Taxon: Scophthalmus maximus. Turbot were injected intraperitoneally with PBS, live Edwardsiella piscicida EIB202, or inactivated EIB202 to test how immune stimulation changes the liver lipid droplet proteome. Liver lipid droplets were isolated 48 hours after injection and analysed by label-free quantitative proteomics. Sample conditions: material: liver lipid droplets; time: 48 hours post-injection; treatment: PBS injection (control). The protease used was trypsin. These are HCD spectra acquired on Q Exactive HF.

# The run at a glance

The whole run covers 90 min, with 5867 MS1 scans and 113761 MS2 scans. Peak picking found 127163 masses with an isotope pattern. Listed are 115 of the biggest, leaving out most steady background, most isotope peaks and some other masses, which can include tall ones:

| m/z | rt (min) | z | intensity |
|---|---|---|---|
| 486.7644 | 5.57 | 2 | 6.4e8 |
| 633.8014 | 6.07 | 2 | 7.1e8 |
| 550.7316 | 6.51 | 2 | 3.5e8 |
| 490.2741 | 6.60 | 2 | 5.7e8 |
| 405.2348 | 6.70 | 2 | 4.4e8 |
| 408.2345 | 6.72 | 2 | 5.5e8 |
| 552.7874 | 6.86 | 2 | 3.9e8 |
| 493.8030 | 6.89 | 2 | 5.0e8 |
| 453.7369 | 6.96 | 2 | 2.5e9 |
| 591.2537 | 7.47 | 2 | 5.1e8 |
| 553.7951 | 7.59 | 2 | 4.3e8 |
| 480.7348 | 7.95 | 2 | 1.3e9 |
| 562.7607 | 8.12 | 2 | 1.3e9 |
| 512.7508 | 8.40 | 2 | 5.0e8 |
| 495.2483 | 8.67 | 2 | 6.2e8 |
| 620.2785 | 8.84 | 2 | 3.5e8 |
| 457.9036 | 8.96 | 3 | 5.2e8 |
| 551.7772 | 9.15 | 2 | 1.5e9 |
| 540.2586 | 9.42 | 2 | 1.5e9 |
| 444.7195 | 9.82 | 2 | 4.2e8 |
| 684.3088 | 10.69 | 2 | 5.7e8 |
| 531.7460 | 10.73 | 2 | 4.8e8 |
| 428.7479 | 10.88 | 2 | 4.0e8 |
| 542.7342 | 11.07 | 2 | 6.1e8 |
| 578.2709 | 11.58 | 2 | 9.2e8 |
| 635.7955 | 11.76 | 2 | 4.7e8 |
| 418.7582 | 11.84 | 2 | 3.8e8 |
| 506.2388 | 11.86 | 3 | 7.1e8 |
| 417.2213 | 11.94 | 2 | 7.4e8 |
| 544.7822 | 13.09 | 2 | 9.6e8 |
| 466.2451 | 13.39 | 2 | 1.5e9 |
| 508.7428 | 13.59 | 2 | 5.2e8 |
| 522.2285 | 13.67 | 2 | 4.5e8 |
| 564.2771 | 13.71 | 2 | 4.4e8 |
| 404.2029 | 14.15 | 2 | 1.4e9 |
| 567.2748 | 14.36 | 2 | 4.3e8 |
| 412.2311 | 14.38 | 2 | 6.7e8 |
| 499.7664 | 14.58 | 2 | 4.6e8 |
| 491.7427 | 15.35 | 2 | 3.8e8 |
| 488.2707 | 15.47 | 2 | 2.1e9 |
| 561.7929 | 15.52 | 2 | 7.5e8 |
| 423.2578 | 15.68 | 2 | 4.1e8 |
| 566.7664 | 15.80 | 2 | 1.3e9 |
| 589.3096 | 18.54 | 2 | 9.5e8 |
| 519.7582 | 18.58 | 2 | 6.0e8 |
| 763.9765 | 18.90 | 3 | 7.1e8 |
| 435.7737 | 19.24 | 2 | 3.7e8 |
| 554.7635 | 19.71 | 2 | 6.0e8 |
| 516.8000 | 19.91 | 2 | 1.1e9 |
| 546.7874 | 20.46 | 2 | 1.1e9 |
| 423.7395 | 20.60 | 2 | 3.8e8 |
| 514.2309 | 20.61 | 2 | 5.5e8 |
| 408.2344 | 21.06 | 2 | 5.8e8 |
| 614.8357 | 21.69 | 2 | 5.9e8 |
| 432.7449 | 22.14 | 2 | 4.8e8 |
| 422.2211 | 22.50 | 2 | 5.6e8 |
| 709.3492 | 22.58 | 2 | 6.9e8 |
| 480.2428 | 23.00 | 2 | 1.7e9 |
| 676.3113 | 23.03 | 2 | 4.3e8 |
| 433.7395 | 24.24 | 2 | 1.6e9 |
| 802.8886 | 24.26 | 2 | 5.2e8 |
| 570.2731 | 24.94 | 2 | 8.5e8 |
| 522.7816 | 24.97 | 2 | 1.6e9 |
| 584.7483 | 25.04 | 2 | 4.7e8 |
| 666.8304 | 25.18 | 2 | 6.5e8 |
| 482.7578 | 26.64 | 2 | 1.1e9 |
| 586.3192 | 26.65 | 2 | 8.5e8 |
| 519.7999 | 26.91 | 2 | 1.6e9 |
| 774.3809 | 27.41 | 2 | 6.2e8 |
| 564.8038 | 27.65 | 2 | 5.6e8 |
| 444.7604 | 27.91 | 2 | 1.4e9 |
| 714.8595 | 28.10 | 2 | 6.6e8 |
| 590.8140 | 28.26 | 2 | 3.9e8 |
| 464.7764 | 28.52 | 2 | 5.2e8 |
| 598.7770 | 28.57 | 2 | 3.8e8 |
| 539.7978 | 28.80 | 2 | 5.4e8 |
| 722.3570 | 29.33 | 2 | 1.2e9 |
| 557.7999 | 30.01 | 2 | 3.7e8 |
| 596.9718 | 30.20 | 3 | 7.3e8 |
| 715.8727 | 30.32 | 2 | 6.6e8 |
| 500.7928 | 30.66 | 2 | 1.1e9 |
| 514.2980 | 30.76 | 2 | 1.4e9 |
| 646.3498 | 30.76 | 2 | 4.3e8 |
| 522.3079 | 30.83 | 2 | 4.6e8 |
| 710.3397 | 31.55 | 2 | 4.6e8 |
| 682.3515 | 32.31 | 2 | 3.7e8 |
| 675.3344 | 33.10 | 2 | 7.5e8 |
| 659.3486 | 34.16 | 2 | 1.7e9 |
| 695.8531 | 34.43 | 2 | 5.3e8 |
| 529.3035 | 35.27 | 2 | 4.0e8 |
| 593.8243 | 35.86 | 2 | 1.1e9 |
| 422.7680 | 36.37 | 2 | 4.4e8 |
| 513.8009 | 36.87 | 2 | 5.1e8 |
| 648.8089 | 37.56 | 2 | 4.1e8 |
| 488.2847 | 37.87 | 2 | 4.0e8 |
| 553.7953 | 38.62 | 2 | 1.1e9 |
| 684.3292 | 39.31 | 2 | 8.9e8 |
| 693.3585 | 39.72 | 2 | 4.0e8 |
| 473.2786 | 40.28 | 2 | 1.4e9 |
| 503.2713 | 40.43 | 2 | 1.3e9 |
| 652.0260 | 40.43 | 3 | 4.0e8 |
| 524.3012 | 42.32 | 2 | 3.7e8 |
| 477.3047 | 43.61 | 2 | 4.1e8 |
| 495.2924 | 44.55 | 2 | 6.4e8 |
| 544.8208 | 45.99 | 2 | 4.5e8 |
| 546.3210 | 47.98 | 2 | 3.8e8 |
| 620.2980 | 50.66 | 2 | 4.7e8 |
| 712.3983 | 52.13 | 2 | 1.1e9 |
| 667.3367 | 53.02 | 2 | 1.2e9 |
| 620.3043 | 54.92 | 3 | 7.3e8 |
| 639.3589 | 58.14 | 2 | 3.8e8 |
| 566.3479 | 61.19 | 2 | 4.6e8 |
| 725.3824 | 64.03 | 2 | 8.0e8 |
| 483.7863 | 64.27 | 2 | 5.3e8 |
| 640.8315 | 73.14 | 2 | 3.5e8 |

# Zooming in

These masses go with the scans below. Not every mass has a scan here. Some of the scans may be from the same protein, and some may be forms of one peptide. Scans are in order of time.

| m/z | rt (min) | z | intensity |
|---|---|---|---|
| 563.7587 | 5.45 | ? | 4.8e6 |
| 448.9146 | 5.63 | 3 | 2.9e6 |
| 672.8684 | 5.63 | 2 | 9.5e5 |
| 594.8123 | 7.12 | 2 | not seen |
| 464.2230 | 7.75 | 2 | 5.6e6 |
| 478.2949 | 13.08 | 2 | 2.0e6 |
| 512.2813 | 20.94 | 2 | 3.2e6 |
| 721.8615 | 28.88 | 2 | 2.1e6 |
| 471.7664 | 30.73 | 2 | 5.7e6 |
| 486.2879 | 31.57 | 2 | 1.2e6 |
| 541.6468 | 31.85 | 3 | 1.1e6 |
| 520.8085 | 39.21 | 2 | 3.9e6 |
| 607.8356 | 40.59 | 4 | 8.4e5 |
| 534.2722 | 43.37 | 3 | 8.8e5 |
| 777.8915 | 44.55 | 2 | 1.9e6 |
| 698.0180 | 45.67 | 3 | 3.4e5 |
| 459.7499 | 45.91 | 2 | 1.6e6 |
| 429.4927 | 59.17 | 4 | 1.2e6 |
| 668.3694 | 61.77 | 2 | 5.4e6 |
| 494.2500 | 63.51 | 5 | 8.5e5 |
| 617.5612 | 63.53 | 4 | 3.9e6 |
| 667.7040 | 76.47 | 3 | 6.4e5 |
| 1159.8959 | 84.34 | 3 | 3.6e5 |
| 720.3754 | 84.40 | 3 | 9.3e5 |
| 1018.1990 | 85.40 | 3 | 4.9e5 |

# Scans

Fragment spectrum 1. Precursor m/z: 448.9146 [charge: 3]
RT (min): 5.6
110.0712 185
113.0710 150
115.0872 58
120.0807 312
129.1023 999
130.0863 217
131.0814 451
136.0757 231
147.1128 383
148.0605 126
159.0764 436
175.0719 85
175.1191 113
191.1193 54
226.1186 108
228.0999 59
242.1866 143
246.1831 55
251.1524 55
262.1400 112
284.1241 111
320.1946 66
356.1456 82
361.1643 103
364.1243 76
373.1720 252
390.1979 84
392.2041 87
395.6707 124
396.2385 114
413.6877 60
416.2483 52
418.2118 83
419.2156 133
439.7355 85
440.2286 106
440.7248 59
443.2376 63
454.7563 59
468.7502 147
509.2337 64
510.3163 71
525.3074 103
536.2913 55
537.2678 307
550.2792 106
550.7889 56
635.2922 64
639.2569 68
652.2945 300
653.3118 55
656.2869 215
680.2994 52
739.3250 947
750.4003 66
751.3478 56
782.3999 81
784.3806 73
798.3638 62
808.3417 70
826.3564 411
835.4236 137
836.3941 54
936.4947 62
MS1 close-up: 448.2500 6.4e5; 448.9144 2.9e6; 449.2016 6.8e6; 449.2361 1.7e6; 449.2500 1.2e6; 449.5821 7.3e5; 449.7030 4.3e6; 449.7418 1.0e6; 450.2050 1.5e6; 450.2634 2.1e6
Top hit: RKPQPDDVYVK (confidence 99%)
Peak identities: 147.11: y1+; 246.18: y2+; 835.42: y7+; 418.21: y7++; 510.32: b4+; 419.22: b7++; 936.49: b8+; 468.75: b8++; 550.28: b9++; 129.10: y1-H2O+; 130.09: y1-NH3+; 443.24: parent-NH3+++; 136.08: imm Y
Looks chimeric with: ASSDFQDK [z=2] - 159.08: b2+; 262.14: y2+; 390.20: y3+; 537.27: y4+; 652.29: y5+; 739.33: y6+; 826.36: y7+

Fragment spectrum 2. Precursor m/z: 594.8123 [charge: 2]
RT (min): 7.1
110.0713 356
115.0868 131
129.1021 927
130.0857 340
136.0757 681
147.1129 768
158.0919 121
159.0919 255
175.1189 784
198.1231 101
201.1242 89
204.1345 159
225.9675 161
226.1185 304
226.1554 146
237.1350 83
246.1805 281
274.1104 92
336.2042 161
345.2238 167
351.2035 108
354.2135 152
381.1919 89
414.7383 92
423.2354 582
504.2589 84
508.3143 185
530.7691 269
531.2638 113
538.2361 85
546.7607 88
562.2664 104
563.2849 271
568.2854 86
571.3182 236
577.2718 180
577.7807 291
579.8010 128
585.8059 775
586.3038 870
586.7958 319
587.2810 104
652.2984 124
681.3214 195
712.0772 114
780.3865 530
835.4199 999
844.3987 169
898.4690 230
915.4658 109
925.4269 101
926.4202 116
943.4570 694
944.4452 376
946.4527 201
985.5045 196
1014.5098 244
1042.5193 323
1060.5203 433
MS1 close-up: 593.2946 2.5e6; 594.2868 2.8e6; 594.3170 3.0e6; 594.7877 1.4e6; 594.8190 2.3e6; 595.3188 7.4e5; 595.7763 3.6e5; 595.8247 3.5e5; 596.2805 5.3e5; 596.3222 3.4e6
Relative to scan 1, the neutral mass is about 156.11 Da lighter. Recurring here: scan 1's y1+, y2+ and y7+. Shifted by that mass: that scan's b4+ to 354.21 (b3+ here), b8+ to 780.39 (b7+ here).
Top hit: KPQPDDVYVK (confidence 90%)
Peak identities: 147.11: y1+; 246.18: y2+; 508.31: y4+; 835.42: y7+; 1060.52: y9+; 530.77: y9++; 226.16: b2+; 354.21: b3+; 681.32: b6+; 780.39: b7+; 943.46: b8+; 1042.52: b9+; 129.10: y1-H2O+; 130.09: y1-NH3+; 946.45: y8-NH3+; 336.20: b3-H2O+; 926.42: b8-NH3+; 585.81: parent-H2O++; 586.30: parent-NH3++; 198.12: int. PQ-CO; 226.12: int. PQ; 652.30: int. PQPDDV; 136.08: imm Y

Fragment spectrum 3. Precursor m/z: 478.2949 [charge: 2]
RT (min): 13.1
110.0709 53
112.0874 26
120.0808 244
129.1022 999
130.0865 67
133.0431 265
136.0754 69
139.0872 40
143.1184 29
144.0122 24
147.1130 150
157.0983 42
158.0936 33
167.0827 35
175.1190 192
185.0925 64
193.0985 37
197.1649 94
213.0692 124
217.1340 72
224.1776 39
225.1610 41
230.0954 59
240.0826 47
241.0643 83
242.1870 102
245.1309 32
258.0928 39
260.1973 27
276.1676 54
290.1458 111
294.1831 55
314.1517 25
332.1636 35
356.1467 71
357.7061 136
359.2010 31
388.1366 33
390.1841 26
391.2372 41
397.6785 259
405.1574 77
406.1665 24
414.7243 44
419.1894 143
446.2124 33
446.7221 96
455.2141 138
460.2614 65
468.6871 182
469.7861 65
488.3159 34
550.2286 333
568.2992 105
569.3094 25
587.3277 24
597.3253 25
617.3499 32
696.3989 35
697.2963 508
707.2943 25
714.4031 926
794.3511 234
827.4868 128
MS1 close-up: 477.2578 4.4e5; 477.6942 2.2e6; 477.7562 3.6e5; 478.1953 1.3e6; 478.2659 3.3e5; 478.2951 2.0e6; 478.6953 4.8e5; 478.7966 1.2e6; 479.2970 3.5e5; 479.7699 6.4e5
Top hit: KLPEEVIK (confidence 99%)
Peak identities: 147.11: y1+; 260.20: y2+; 617.35: y5+; 714.40: y6+; 357.71: y6++; 827.49: y7+; 242.19: b2+; 597.33: b5+; 696.40: b6+; 129.10: y1-H2O+; 130.09: y1-NH3+; 224.18: b2-H2O+; 225.16: b2-NH3+; 469.79: parent-NH3++; 356.15: int. PEE; 455.21: int. PEEV; 568.30: int. PEEVI
Looks chimeric with: C[Carbamidomethyl]PFMEDR [z=2] - 175.12: y1+; 258.09: b2+; 290.15: y2+; 405.16: b3+; 419.19: y3+; 550.23: y4+; 697.30: y5+; 794.35: y6+

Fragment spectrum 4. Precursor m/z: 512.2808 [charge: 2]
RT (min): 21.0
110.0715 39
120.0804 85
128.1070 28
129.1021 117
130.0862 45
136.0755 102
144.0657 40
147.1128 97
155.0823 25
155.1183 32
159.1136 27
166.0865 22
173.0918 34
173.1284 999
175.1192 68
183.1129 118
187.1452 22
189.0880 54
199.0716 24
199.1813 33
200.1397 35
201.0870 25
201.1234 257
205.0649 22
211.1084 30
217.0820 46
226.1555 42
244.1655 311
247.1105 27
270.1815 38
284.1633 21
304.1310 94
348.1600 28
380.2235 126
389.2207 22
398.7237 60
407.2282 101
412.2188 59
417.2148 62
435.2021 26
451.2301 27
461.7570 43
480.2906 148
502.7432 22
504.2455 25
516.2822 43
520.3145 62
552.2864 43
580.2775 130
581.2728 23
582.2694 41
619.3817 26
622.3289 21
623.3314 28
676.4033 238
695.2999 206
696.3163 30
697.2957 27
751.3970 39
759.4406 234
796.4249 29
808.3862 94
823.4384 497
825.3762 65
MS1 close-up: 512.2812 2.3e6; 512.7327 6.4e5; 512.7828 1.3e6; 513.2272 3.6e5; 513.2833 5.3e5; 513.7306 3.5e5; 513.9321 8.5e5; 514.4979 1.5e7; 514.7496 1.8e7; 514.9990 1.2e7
Top hit: TVM[Oxidation]GVLYPK (confidence 99%)
Peak identities: 147.11: y1+; 244.17: y2+; 407.23: y3+; 520.31: y4+; 619.38: y5+; 676.40: y6+; 823.44: y7+; 412.22: y7++; 461.76: y8++; 201.12: b2+; 348.16: b3+; 504.25: b5+; 129.10: y1-H2O+; 130.09: y1-NH3+; 226.16: y2-H2O+; 389.22: y3-H2O+; 759.44: y7-CH4SO+; 380.22: y7-CH4SO++; 183.11: b2-H2O+; 173.13: a2+; 205.06: int. M[Oxidation]G; 247.11: int. VM[Oxidation]; 270.18: int. GVL; 304.13: int. VM[Oxidation]G; 417.21: int. M[Oxidation]GVL; 136.08: imm Y

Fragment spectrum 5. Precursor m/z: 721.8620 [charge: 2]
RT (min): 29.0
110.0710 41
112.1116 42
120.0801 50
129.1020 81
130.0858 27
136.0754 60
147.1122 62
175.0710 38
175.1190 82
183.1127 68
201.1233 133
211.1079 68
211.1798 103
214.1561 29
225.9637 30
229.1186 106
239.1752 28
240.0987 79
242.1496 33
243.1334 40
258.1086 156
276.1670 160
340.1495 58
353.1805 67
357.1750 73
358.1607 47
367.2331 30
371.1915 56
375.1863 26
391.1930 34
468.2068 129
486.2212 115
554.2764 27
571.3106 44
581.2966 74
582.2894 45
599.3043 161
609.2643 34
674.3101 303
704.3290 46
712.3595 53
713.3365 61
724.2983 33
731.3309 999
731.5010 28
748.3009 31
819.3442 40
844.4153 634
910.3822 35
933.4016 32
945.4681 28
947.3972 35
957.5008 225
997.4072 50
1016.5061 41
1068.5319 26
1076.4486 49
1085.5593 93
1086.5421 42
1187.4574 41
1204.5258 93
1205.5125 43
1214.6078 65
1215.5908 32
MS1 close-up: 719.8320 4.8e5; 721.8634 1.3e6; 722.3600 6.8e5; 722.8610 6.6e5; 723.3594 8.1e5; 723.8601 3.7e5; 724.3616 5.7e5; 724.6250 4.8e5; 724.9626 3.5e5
Top hit: EVEQLLGPADDTR (confidence 99%)
Peak identities: 175.12: y1+; 276.17: y2+; 391.19: y3+; 674.31: y6+; 731.33: y7+; 844.42: y8+; 957.50: y9+; 1085.56: y10+; 1214.61: y11+; 229.12: b2+; 358.16: b3+; 486.22: b4+; 599.30: b5+; 1068.53: y10-NH3+; 211.11: b2-H2O+; 340.15: b3-H2O+; 468.21: b4-H2O+; 581.30: b5-H2O+; 201.12: a2+; 571.31: a5+; 214.16: int. QL-CO; 240.10: int. EQ-H2O; 242.15: int. QL; 258.11: int. EQ; 353.18: int. EQL-H2O; 357.18: int. VEQ; 371.19: int. EQL

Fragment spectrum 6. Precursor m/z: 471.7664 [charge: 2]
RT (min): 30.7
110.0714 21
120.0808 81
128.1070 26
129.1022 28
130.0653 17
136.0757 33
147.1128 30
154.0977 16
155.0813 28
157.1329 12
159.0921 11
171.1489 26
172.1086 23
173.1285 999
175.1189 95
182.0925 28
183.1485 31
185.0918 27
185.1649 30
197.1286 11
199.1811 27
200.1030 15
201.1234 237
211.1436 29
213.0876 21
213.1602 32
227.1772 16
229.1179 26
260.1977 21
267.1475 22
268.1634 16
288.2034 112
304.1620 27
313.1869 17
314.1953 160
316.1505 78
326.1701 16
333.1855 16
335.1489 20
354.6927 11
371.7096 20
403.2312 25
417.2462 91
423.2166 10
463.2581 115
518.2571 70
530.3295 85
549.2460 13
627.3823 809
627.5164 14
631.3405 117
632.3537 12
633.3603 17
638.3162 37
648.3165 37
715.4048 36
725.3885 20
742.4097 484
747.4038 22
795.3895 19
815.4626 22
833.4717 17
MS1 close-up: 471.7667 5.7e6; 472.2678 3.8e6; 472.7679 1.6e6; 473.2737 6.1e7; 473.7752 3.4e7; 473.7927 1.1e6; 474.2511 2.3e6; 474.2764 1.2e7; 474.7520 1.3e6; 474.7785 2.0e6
Top hit: SIDPLLER (confidence 99%)
Peak identities: 175.12: y1+; 304.16: y2+; 417.25: y3+; 530.33: y4+; 627.38: y5+; 314.20: y5++; 742.41: y6+; 371.71: y6++; 201.12: b2+; 316.15: b3+; 725.39: y6-NH3+; 173.13: a2+; 463.26: parent-NH3++; 183.15: int. PL-CO; 185.09: int. DP-CO; 199.18: int. LL-CO; 211.14: int. PL; 213.09: int. DP; 227.18: int. LL; 229.12: int. ID; 326.17: int. IDP

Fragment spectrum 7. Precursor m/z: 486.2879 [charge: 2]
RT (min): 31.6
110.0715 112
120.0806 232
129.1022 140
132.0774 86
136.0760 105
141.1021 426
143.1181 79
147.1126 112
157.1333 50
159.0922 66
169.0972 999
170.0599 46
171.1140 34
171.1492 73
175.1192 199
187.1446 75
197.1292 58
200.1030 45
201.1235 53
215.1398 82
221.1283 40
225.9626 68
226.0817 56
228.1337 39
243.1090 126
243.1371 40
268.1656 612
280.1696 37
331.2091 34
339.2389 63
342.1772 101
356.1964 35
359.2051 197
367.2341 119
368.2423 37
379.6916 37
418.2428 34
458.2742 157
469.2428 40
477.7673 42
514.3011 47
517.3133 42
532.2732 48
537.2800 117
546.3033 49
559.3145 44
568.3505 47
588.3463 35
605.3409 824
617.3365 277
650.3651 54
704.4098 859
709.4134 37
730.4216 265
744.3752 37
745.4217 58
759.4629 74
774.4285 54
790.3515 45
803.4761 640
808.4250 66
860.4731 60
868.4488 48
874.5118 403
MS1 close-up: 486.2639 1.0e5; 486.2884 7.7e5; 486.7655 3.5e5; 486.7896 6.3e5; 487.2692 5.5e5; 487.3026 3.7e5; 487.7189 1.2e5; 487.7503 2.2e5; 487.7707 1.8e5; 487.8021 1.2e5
Top hit: PAVVFVPSR (confidence 99%)
Peak identities: 175.12: y1+; 359.21: y3+; 458.27: y4+; 605.34: y5+; 704.41: y6+; 803.48: y7+; 874.51: y8+; 169.10: b2+; 268.17: b3+; 367.23: b4+; 514.30: b5+; 342.18: y3-NH3+; 221.13: y4-NH3++; 141.10: a2+; 339.24: a4+; 143.12: int. AV-CO; 171.11: int. AV; 197.13: int. VP; 120.08: imm F

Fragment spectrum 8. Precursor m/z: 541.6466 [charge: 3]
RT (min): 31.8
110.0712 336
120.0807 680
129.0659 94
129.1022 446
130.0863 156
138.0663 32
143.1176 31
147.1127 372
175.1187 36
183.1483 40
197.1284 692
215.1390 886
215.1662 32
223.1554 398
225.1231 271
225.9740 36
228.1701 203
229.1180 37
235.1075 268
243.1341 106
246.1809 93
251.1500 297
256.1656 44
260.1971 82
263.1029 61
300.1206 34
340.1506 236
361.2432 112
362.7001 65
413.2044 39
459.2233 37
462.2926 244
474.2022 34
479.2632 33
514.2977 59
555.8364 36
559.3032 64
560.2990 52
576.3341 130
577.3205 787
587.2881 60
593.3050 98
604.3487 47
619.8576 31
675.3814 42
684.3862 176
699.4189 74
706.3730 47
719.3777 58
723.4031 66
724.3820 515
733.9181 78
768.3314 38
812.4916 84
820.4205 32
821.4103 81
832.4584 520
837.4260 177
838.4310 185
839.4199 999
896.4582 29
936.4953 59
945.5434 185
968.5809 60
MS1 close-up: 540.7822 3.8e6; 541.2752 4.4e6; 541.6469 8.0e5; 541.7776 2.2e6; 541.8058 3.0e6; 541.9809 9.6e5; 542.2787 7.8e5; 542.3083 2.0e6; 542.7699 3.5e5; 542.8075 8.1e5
Top hit: no peptide assigned
Some peaks fit a peptide that may have been co-isolated: HILDNMLVK [z=2] - 147.11: y1+; 246.18: y2+; 251.15: b2+; 479.26: b4+; 593.31: b5+; 604.35: y5+; 719.38: y6+; 832.46: y7+; 837.43: b7+; 936.50: b8+; 945.54: y8+

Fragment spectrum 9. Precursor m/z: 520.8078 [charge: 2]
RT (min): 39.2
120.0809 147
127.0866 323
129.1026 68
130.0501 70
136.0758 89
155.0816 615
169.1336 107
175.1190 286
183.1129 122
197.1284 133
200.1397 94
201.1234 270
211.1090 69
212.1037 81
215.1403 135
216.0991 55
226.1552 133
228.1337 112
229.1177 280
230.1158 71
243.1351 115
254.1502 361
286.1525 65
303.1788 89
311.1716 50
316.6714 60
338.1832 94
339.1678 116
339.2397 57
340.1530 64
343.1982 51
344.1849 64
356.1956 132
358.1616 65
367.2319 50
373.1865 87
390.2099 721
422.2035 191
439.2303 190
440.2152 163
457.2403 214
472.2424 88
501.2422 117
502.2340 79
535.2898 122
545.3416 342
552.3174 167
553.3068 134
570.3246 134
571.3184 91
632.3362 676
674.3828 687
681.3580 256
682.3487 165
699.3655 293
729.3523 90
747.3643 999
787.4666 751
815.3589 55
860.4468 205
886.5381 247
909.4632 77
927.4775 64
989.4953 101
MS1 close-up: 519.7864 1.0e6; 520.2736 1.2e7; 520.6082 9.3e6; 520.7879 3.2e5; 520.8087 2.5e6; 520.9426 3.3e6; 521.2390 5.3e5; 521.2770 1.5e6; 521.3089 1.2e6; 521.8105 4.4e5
Top hit: GPVLESLVAR (confidence 99%)
Peak identities: 175.12: y1+; 545.34: y5+; 674.38: y6+; 787.47: y7+; 886.54: y8+; 155.08: b2+; 254.15: b3+; 367.23: b4+; 127.09: a2+; 226.16: a3+; 339.24: a4+
Looks chimeric with: QVQTLEIDLESQR [z=3] - 228.13: b2+; 303.18: y2+; 356.20: b3+; 390.21: y3+; 457.24: b4+; 570.32: b5+; 632.34: y5+; 699.37: b6+; 747.36: y6+; 860.45: y7+; 927.48: b8+; 989.50: y8+

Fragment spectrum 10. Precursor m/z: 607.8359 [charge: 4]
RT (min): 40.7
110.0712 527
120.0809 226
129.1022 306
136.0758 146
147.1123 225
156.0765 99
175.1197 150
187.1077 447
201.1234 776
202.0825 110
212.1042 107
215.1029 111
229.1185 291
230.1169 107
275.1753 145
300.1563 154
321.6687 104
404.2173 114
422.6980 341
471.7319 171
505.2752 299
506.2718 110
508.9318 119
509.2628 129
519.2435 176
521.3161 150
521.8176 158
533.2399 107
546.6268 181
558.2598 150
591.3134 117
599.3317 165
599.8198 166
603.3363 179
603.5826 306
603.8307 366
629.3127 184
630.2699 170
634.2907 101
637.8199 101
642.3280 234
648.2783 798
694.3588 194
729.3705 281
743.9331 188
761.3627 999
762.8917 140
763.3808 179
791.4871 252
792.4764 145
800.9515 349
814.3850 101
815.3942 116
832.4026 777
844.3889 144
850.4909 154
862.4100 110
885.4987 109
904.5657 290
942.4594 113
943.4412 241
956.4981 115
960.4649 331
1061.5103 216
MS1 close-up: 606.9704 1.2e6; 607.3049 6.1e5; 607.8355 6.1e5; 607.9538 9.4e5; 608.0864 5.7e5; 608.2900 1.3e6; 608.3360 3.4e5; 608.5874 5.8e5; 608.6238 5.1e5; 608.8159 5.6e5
Top hit: VRPVPLELHIQGFNVSHTQTR (confidence 99%)
Peak identities: 175.12: y1+; 404.22: y3+; 505.28: y4+; 642.33: y5+; 321.67: y5++; 729.37: y6+; 942.46: y8+; 471.73: y8++; 637.82: y11++; 694.36: y12++; 762.89: y13++; 508.93: y13+++; 546.63: y14+++; 275.18: b5++; 791.49: b7+; 904.57: b8+; 521.32: b9++; 743.93: b13++; 800.95: b14++; 850.49: b15++; 629.31: y11-NH3++; 120.08: b2-NH3++; 885.50: b16-NH3++; 603.34: parent-H2O++++; 603.58: parent-NH3++++; 110.07: imm H; 509.26: y13+++ 13C; 521.82: b9++ 13C; 603.83: parent-NH3++++ 13C

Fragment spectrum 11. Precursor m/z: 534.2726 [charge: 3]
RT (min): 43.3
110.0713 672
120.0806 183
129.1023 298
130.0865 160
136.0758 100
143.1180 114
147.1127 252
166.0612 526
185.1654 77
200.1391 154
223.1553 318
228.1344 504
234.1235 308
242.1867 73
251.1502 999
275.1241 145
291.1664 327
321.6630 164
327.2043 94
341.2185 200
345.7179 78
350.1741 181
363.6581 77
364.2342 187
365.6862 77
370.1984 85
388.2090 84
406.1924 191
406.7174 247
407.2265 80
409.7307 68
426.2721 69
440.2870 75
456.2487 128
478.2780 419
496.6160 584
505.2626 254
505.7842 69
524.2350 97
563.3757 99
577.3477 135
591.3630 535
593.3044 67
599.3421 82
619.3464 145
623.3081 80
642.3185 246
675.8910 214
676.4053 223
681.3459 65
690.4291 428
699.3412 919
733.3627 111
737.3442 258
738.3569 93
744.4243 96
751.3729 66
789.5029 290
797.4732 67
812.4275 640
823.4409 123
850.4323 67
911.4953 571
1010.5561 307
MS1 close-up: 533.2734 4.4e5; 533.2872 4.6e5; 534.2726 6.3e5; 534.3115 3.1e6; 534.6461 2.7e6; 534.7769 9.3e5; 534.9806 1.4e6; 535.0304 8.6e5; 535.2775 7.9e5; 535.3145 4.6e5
Top hit: HINLDGTINVDDFK (confidence 98%)
Peak identities: 147.11: y1+; 524.24: y4+; 623.31: y5+; 737.34: y6+; 850.43: y7+; 251.15: b2+; 478.28: b4+; 593.30: b5+; 751.37: b7+; 129.10: y1-H2O+; 130.09: y1-NH3+; 733.36: b7-H2O+; 223.16: a2+; 327.20: int. INV; 341.22: int. INL; 456.25: int. INLD; 110.07: imm H; 120.08: imm F

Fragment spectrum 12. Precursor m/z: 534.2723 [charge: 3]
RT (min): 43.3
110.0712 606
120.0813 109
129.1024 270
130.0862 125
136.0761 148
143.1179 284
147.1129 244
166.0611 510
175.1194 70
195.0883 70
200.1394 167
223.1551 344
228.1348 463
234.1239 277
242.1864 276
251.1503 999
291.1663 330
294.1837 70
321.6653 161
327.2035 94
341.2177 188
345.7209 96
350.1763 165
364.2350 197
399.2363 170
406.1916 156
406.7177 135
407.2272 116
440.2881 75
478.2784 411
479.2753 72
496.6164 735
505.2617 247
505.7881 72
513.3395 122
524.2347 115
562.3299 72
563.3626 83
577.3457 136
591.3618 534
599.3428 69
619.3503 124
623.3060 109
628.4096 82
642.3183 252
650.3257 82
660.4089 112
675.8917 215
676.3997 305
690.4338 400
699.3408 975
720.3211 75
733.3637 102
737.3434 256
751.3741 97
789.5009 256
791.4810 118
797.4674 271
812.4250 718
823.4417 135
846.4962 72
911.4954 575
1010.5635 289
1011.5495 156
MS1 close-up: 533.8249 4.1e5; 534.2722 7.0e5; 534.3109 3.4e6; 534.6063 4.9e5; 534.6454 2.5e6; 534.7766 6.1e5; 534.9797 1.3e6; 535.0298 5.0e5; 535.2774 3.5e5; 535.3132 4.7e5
Same precursor as scan 11 and at about the same time. The peaks in common include that scan's b2+, b4+, b7+, y1+, y4+, y5+ and y6+.
Top hit: HINLDGTINVDDFK (confidence 98%)
Peak identities: 147.11: y1+; 294.18: y2+; 524.23: y4+; 623.31: y5+; 737.34: y6+; 251.15: b2+; 478.28: b4+; 650.33: b6+; 751.37: b7+; 129.10: y1-H2O+; 130.09: y1-NH3+; 720.32: y6-NH3+; 733.36: b7-H2O+; 223.16: a2+; 327.20: int. INV; 341.22: int. INL; 110.07: imm H; 120.08: imm F

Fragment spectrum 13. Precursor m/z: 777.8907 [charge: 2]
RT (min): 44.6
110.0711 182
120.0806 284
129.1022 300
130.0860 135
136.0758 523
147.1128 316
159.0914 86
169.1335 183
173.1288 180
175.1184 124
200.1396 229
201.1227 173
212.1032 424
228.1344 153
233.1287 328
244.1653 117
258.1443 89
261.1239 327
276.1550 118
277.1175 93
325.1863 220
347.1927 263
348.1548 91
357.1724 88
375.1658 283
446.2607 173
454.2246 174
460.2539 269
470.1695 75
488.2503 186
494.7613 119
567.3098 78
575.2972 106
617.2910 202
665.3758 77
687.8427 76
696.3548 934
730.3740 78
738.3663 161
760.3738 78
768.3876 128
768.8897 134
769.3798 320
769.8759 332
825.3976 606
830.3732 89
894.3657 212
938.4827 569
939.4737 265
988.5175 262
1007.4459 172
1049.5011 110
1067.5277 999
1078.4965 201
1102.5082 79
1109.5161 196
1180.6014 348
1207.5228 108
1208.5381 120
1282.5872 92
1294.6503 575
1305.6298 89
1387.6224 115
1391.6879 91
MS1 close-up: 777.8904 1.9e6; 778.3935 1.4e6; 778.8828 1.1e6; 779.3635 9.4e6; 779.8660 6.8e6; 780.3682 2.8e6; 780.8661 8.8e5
Top hit: YPNIELSYEVAEK (confidence 99%)
Peak identities: 147.11: y1+; 276.16: y2+; 347.19: y3+; 446.26: y4+; 575.30: y5+; 738.37: y6+; 825.40: y7+; 938.48: y8+; 1067.53: y9+; 1180.60: y10+; 1294.65: y11+; 696.35: y12++; 261.12: b2+; 375.17: b3+; 488.25: b4+; 617.29: b5+; 730.37: b6+; 1109.52: b9+; 129.10: y1-H2O+; 130.09: y1-NH3+; 258.14: y2-H2O+; 687.84: y12-NH3++; 233.13: a2+; 460.25: a4+; 769.38: parent-NH3++; 173.13: int. LS-CO; 200.14: int. NI-CO; 201.12: int. LS; 212.10: int. PN; 228.13: int. NI; 325.19: int. PNI; 567.31: int. PNIEL; 136.08: imm Y; 769.88: parent-NH3++ 13C

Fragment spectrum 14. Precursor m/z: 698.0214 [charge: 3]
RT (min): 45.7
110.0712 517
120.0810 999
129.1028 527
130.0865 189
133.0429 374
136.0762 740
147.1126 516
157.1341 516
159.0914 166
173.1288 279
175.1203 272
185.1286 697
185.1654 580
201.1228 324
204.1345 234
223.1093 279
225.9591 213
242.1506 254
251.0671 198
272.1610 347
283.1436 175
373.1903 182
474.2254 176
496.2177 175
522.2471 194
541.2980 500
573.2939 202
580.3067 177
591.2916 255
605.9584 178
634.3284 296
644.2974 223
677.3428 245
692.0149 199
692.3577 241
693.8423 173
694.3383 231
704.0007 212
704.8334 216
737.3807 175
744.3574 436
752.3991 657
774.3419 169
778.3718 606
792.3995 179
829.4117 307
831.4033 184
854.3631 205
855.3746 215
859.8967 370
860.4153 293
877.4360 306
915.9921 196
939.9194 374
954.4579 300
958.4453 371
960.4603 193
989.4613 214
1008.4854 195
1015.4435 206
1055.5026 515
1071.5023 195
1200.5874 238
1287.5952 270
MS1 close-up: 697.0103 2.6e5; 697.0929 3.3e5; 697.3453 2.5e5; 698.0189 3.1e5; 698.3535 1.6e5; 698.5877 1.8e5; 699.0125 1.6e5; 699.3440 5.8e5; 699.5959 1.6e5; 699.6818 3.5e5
Top hit: LASYGITVSELTGDHQLC[Carbamidomethyl]K (confidence 99%)
Peak identities: 147.11: y1+; 958.45: y8+; 1200.59: y10+; 1287.60: y11+; 644.30: y11++; 693.84: y12++; 744.36: y13++; 829.41: y15++; 954.46: y17++; 185.13: b2+; 272.16: b3+; 129.10: y1-H2O+; 130.09: y1-NH3+; 792.40: y14-NH3++; 474.23: b5-H2O+; 157.13: a2+; 692.01: parent-H2O+++; 110.07: imm H; 133.04: imm C(cam); 136.08: imm Y; 694.34: y12++ 13C

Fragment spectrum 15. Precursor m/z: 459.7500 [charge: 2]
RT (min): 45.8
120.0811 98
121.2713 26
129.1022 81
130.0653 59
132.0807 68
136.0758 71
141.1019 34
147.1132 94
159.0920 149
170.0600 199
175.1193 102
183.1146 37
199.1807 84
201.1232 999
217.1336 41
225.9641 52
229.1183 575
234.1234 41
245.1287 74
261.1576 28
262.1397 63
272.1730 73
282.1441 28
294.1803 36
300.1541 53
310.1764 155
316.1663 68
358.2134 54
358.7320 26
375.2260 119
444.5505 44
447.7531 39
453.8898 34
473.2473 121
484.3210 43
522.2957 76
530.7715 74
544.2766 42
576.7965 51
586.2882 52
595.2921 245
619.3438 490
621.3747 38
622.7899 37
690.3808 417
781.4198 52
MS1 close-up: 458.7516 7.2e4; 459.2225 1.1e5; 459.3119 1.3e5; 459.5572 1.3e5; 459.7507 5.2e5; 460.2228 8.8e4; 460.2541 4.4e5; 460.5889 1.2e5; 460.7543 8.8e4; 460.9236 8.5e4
Top hit: DLAPFLDK (confidence 99%)
Peak identities: 147.11: y1+; 262.14: y2+; 375.23: y3+; 522.30: y4+; 619.34: y5+; 310.18: y5++; 690.38: y6+; 229.12: b2+; 300.15: b3+; 544.28: b5+; 129.10: y1-H2O+; 282.14: b3-H2O+; 201.12: a2+; 217.13: int. PF-CO; 245.13: int. PF; 261.16: int. FL; 316.17: int. APF; 358.21: int. PFL; 120.08: imm F

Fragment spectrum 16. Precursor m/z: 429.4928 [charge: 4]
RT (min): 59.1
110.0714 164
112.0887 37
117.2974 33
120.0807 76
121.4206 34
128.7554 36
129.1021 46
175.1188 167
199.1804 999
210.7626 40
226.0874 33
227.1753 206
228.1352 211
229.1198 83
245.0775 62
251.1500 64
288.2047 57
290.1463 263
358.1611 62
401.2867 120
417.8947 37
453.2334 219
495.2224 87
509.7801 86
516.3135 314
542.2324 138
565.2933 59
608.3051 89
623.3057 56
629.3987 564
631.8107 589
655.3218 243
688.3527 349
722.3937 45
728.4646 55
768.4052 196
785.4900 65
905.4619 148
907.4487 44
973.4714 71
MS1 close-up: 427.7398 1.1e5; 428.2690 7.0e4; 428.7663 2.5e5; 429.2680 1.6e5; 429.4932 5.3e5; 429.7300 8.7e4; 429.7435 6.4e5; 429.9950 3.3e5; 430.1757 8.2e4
Top hit: LIIIDEIHLLHDDR (confidence 99%)
Peak identities: 175.12: y1+; 290.15: y2+; 542.23: y4+; 655.32: y5+; 768.41: y6+; 905.46: y7+; 453.23: y7++; 509.78: y8++; 631.81: y10++; 688.35: y11++; 227.18: b2+; 565.29: y9-H2O++; 623.31: y10-NH3++; 199.18: a2+; 229.12: int. ID; 245.08: int. DE; 251.15: int. IH; 358.16: int. IDE; 495.22: int. DEIH; 110.07: imm H; 112.09: imm R-NH3

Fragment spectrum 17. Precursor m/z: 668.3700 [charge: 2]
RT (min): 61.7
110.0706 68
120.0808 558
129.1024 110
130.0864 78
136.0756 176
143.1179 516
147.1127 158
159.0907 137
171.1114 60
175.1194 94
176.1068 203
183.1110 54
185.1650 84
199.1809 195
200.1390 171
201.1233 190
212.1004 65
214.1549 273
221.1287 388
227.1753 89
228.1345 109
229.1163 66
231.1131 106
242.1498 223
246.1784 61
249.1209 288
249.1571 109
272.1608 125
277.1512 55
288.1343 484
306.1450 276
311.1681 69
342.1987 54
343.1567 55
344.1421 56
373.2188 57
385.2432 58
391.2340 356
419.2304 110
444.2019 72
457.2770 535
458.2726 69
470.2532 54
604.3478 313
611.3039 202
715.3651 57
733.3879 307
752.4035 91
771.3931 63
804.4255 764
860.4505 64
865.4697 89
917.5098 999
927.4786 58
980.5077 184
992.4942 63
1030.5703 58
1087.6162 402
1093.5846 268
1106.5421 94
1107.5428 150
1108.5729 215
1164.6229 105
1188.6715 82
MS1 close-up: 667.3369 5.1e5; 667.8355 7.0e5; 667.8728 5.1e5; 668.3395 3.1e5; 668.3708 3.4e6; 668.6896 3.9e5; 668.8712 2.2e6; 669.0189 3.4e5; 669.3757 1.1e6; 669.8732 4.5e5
Top hit: FTGILAEFPNVK (confidence 99%)
Peak identities: 147.11: y1+; 246.18: y2+; 457.28: y4+; 604.35: y5+; 733.39: y6+; 804.43: y7+; 917.51: y8+; 1087.62: y10+; 1188.67: y11+; 249.12: b2+; 306.15: b3+; 419.23: b4+; 129.10: y1-H2O+; 130.09: y1-NH3+; 231.11: b2-H2O+; 288.13: b3-H2O+; 221.13: a2+; 391.23: a4+; 143.12: int. GI-CO; 171.11: int. GI; 199.18: int. IL-CO; 227.18: int. IL; 272.16: int. TGI; 385.24: int. TGIL; 120.08: imm F

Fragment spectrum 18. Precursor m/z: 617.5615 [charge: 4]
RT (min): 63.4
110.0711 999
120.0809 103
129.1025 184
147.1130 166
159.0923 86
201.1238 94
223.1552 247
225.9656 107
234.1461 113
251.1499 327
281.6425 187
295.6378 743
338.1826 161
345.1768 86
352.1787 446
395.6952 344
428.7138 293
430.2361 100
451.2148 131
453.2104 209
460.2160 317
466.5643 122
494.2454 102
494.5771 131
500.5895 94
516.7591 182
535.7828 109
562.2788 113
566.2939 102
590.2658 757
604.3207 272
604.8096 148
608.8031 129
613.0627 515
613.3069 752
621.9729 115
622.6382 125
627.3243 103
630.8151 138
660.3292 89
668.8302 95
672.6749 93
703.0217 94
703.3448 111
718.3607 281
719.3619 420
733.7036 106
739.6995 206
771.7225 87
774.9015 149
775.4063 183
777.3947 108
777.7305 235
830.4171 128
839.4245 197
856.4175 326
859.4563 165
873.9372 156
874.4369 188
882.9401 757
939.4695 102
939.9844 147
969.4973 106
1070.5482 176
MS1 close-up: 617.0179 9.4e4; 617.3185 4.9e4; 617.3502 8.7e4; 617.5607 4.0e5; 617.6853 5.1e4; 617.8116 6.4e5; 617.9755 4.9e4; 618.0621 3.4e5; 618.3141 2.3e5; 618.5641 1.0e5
Top hit: HLSDHLSELVEHTLHDLEQSK (confidence 99%)
Peak identities: 147.11: y1+; 234.15: y2+; 604.32: y5+; 719.36: y6+; 856.42: y7+; 428.71: y7++; 969.50: y8+; 1070.55: y9+; 535.78: y9++; 668.83: y11++; 718.36: y12++; 774.90: y13++; 839.42: y14++; 882.94: y15++; 939.47: y16++; 739.70: y19+++; 777.39: y20+++; 251.15: b2+; 338.18: b3+; 453.21: b4+; 590.27: b5+; 295.64: b5++; 703.34: b6+; 352.18: b6++; 395.70: b7++; 460.22: b8++; 516.76: b9++; 566.29: b10++; 630.82: b11++; 466.56: b12+++; 621.97: b16+++; 129.10: y1-H2O+; 345.18: y3-NH3+; 830.42: y14-H2O++; 873.94: y15-H2O++; 874.44: y15-NH3++; 451.21: b8-H2O++; 223.16: a2+; 613.06: parent-H2O++++; 613.31: parent-NH3++++; 201.12: int. LS; 110.07: imm H; 775.41: y13++ 13C; 777.73: y20+++ 13C

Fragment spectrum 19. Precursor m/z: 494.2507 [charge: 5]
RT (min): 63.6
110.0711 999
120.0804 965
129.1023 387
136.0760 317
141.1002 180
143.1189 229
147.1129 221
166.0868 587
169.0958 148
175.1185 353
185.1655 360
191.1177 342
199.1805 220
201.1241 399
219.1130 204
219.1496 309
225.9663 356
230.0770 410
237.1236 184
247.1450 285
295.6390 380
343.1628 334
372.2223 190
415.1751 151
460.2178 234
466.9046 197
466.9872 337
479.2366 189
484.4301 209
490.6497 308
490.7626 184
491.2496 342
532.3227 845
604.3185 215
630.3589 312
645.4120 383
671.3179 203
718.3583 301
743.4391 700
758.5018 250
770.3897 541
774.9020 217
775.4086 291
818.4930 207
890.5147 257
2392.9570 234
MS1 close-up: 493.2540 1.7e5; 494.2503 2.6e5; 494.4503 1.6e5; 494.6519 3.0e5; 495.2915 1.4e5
The same neutral mass as scan 18, in a different charge state and at about the same time. Recurring here: that scan's b5++, b8++, y1+, y5+, y12++ and y13++.
Top hit: HLSDHLSELVEHTLHDLEQSK (confidence 90%)
Peak identities: 147.11: y1+; 491.25: y4+; 604.32: y5+; 718.36: y12++; 479.24: y12+++; 774.90: y13++; 295.64: b5++; 460.22: b8++; 129.10: y1-H2O+; 237.12: y4-H2O++; 490.65: parent-H2O^5; 110.07: imm H; 775.41: y13++ 13C

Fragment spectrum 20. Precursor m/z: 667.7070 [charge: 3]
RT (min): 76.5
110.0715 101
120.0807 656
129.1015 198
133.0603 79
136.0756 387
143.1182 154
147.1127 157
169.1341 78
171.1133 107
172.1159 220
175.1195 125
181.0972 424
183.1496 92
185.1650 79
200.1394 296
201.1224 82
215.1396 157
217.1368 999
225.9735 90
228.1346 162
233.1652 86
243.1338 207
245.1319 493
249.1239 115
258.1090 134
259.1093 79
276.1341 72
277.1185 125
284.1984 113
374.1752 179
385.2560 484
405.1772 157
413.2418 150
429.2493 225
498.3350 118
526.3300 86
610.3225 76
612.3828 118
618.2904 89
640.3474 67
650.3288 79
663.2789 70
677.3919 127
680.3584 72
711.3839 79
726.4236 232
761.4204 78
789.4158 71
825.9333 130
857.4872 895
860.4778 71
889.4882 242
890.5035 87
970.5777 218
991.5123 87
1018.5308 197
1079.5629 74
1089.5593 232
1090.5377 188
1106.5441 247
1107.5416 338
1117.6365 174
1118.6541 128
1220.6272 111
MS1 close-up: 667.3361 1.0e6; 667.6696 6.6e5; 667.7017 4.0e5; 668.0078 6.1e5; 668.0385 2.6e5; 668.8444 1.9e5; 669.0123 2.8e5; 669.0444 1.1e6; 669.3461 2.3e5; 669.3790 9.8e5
Top hit: GLIEIISNAAEYNNIPIR selected as M+1 (confidence 85%)
Peak identities: 175.12: y1+; 385.26: y3+; 498.34: y4+; 612.38: y5+; 726.42: y6+; 889.49: y7+; 1018.53: y8+; 1089.56: y9+; 171.11: b2+; 284.20: b3+; 413.24: b4+; 526.33: b5+; 143.12: a2+; 136.08: imm Y

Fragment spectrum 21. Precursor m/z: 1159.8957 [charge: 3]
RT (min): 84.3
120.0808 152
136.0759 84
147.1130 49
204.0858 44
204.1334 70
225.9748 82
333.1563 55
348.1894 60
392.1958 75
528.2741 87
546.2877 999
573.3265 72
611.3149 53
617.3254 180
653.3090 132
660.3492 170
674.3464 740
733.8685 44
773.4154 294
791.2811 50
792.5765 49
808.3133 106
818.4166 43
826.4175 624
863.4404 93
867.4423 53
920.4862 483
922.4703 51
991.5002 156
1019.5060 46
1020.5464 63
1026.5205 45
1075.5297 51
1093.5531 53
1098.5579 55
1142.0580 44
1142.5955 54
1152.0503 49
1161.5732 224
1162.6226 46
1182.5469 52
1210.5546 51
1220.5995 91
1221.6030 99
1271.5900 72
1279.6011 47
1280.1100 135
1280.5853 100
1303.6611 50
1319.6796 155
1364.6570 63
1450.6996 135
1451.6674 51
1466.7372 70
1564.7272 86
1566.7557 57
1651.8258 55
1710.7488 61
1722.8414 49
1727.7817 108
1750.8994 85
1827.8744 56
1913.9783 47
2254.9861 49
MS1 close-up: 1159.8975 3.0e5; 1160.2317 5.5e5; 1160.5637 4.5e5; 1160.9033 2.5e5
Top hit: FPFFNPIQTQVFNAVYNSDDNVFVGAPTGSGK (confidence 98%)
Peak identities: 147.11: y1+; 204.13: y2+; 348.19: y4+; 546.29: y6+; 617.33: y7+; 674.35: y8+; 773.42: y9+; 920.49: y10+; 1450.70: y15+; 1564.73: y16+; 1727.78: y17+; 1364.66: y26++; 392.20: b3+; 653.31: b5+; 863.44: b7+; 991.50: b8+; 1220.60: b10+; 1319.68: b11+; 1466.74: b12+; 1651.83: b14+; 1750.90: b15+; 1913.98: b16+; 528.27: y6-H2O+; 1710.75: y17-NH3+; 1075.53: b9-NH3+; 333.16: int. FNA; 120.08: imm F; 136.08: imm Y; 1221.60: b10+ 13C

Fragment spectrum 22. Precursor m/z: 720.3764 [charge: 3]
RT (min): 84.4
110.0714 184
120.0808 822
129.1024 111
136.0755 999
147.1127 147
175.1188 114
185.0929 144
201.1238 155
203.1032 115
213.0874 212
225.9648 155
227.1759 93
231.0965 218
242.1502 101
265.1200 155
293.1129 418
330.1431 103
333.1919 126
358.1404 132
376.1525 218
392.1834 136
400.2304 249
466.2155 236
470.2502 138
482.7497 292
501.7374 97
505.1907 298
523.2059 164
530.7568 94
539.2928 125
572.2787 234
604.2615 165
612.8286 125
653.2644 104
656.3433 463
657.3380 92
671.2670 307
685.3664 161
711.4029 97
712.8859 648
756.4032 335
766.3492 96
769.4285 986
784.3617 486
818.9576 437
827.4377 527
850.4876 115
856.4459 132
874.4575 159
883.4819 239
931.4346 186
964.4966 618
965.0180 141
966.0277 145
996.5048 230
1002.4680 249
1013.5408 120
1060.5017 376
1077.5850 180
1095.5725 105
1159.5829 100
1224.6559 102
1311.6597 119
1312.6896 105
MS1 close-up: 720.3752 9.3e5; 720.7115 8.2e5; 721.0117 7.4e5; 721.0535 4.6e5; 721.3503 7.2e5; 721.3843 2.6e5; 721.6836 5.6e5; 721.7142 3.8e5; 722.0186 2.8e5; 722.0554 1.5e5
Top hit: ETYEVLLSFIHAALGDQPR (confidence 99%)
Peak identities: 175.12: y1+; 400.23: y3+; 572.28: y5+; 685.37: y6+; 756.40: y7+; 827.44: y8+; 964.50: y9+; 482.75: y9++; 1077.59: y10+; 539.29: y10++; 1224.66: y11+; 612.83: y11++; 656.34: y12++; 712.89: y13++; 769.43: y14++; 818.96: y15++; 883.48: y16++; 965.02: y17++; 231.10: b2+; 523.21: b4+; 213.09: b2-H2O+; 376.15: b3-H2O+; 505.19: b4-H2O+; 604.26: b5-H2O+; 203.10: a2+; 201.12: int. LS; 227.18: int. LL; 242.15: int. ALG; 265.12: int. TY; 293.11: int. YE; 392.18: int. YEV; 110.07: imm H; 120.08: imm F; 136.08: imm Y

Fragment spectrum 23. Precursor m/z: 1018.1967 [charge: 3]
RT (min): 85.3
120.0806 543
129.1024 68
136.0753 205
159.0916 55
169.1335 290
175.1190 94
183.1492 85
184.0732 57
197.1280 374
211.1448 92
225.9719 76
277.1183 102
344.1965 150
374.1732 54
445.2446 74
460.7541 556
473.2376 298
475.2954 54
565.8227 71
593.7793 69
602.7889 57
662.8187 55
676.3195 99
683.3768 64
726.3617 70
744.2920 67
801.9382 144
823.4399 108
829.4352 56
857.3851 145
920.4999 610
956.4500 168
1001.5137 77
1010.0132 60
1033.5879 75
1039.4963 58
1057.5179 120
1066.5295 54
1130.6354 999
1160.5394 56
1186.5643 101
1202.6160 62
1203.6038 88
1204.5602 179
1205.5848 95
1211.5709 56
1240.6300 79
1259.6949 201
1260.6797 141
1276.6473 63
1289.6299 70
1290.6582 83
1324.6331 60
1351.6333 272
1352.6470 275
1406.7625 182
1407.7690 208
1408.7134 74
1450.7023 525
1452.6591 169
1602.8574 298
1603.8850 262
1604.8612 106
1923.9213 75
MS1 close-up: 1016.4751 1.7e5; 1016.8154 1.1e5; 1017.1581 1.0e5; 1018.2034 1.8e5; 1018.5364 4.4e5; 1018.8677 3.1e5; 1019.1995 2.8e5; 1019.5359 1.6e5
Top hit: YAQDEHLVTFFVPVFEPLPPQYFIR (confidence 99%)
Peak identities: 175.12: y1+; 823.44: y6+; 920.50: y7+; 460.75: y7++; 1033.59: y8+; 1130.64: y9+; 565.82: y9++; 1406.76: y11+; 1602.86: y13+; 801.94: y13++; 744.29: b6+; 857.39: b7+; 956.45: b8+; 1204.56: b10+; 602.79: b10++; 1351.63: b11+; 676.32: b11++; 1450.70: b12+; 1039.50: b9-H2O+; 1186.56: b10-H2O+; 593.78: b10-H2O++; 169.13: int. VP-CO; 183.15: int. PL-CO; 197.13: int. VP; 211.14: int. PL; 277.12: int. FE; 344.20: int. FVP; 374.17: int. FEP; 473.24: int. PVFE; 683.38: int. PVFEPL; 120.08: imm F; 136.08: imm Y; 1352.65: b11+ 13C; 1407.77: y11+ 13C

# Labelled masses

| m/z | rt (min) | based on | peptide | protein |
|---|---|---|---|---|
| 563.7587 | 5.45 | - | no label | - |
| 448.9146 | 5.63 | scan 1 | RKPQPDDVYVK | glutathione transferase (A0A6A4S573) |
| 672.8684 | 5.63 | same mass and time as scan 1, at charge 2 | RKPQPDDVYVK | glutathione transferase (A0A6A4S573) |
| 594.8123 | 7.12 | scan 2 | KPQPDDVYVK | glutathione transferase (A0A6A4S573) |
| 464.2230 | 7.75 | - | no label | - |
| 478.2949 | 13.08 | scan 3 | KLPEEVIK | Activating signal cointegrator 1 complex subunit 3 (A0A2U9BRE9) |
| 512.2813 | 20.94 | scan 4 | TVM[Oxidation]GVLYPK | glutathione transferase (A0A6A4S573) |
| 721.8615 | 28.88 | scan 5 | EVEQLLGPADDTR | Activating signal cointegrator 1 complex subunit 3 (A0A2U9BRE9) |
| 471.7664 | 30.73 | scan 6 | SIDPLLER | Activating signal cointegrator 1 complex subunit 3 (A0A2U9BRE9) |
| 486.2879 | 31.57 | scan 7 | PAVVFVPSR | Activating signal cointegrator 1 complex subunit 3 (A0A2U9BRE9) |
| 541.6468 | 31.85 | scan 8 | no label | - |
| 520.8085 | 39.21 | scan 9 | GPVLESLVAR | Activating signal cointegrator 1 complex subunit 3 (A0A2U9BRE9) |
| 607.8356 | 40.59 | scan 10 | VRPVPLELHIQGFNVSHTQTR | Activating signal cointegrator 1 complex subunit 3 (A0A2U9BRE9) |
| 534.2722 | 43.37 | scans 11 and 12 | HINLDGTINVDDFK | Activating signal cointegrator 1 complex subunit 3 (A0A2U9BRE9) |
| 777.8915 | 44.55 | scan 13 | YPNIELSYEVAEK | Activating signal cointegrator 1 complex subunit 3 (A0A2U9BRE9) |
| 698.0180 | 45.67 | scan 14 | LASYGITVSELTGDHQLC[Carbamidomethyl]K | Activating signal cointegrator 1 complex subunit 3 (A0A2U9BRE9) |
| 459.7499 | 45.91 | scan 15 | DLAPFLDK | Activating signal cointegrator 1 complex subunit 3 (A0A2U9BRE9) |
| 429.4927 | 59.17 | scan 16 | LIIIDEIHLLHDDR | Activating signal cointegrator 1 complex subunit 3 (A0A2U9BRE9) |
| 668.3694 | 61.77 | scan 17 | FTGILAEFPNVK | glutathione transferase (A0A6A4S573) |
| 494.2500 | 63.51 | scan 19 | HLSDHLSELVEHTLHDLEQSK | Activating signal cointegrator 1 complex subunit 3 (A0A2U9BRE9) |
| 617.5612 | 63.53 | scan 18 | HLSDHLSELVEHTLHDLEQSK | Activating signal cointegrator 1 complex subunit 3 (A0A2U9BRE9) |
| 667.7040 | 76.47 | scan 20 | GLIEIISNAAEYNNIPIR selected as M+1 | Activating signal cointegrator 1 complex subunit 3 (A0A2U9BRE9) |
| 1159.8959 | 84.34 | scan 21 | FPFFNPIQTQVFNAVYNSDDNVFVGAPTGSGK | Activating signal cointegrator 1 complex subunit 3 (A0A2U9BRE9) |
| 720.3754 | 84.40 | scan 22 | ETYEVLLSFIHAALGDQPR | Activating signal cointegrator 1 complex subunit 3 (A0A2U9BRE9) |
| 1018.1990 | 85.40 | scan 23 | YAQDEHLVTFFVPVFEPLPPQYFIR | Activating signal cointegrator 1 complex subunit 3 (A0A2U9BRE9) |

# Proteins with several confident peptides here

- Scans 1, 2, 4 and 17: 4 peptides of glutathione transferase (F2P81_020156, A0A6A4S573). These scans cover residues 717-728 and 747-766 of its 768 residues.
- Scans 3, 5, 6, 7, 9, 10, 11, 12, 13, 14, 15, 16, 18, 19, 20, 21, 22 and 23: 16 peptides of Activating signal cointegrator 1 complex subunit 3 (SMAX5B_011043, A0A2U9BRE9). These scans cover residues 111-129, 156-168, 522-535, 557-575, 609-632, 942-949, 1132-1139, 1243-1267, 1323-1354, 1516-1536, 1556-1564, 1594-1601, 1778-1798, 1842-1859 and 2012-2024 of its 2136 residues.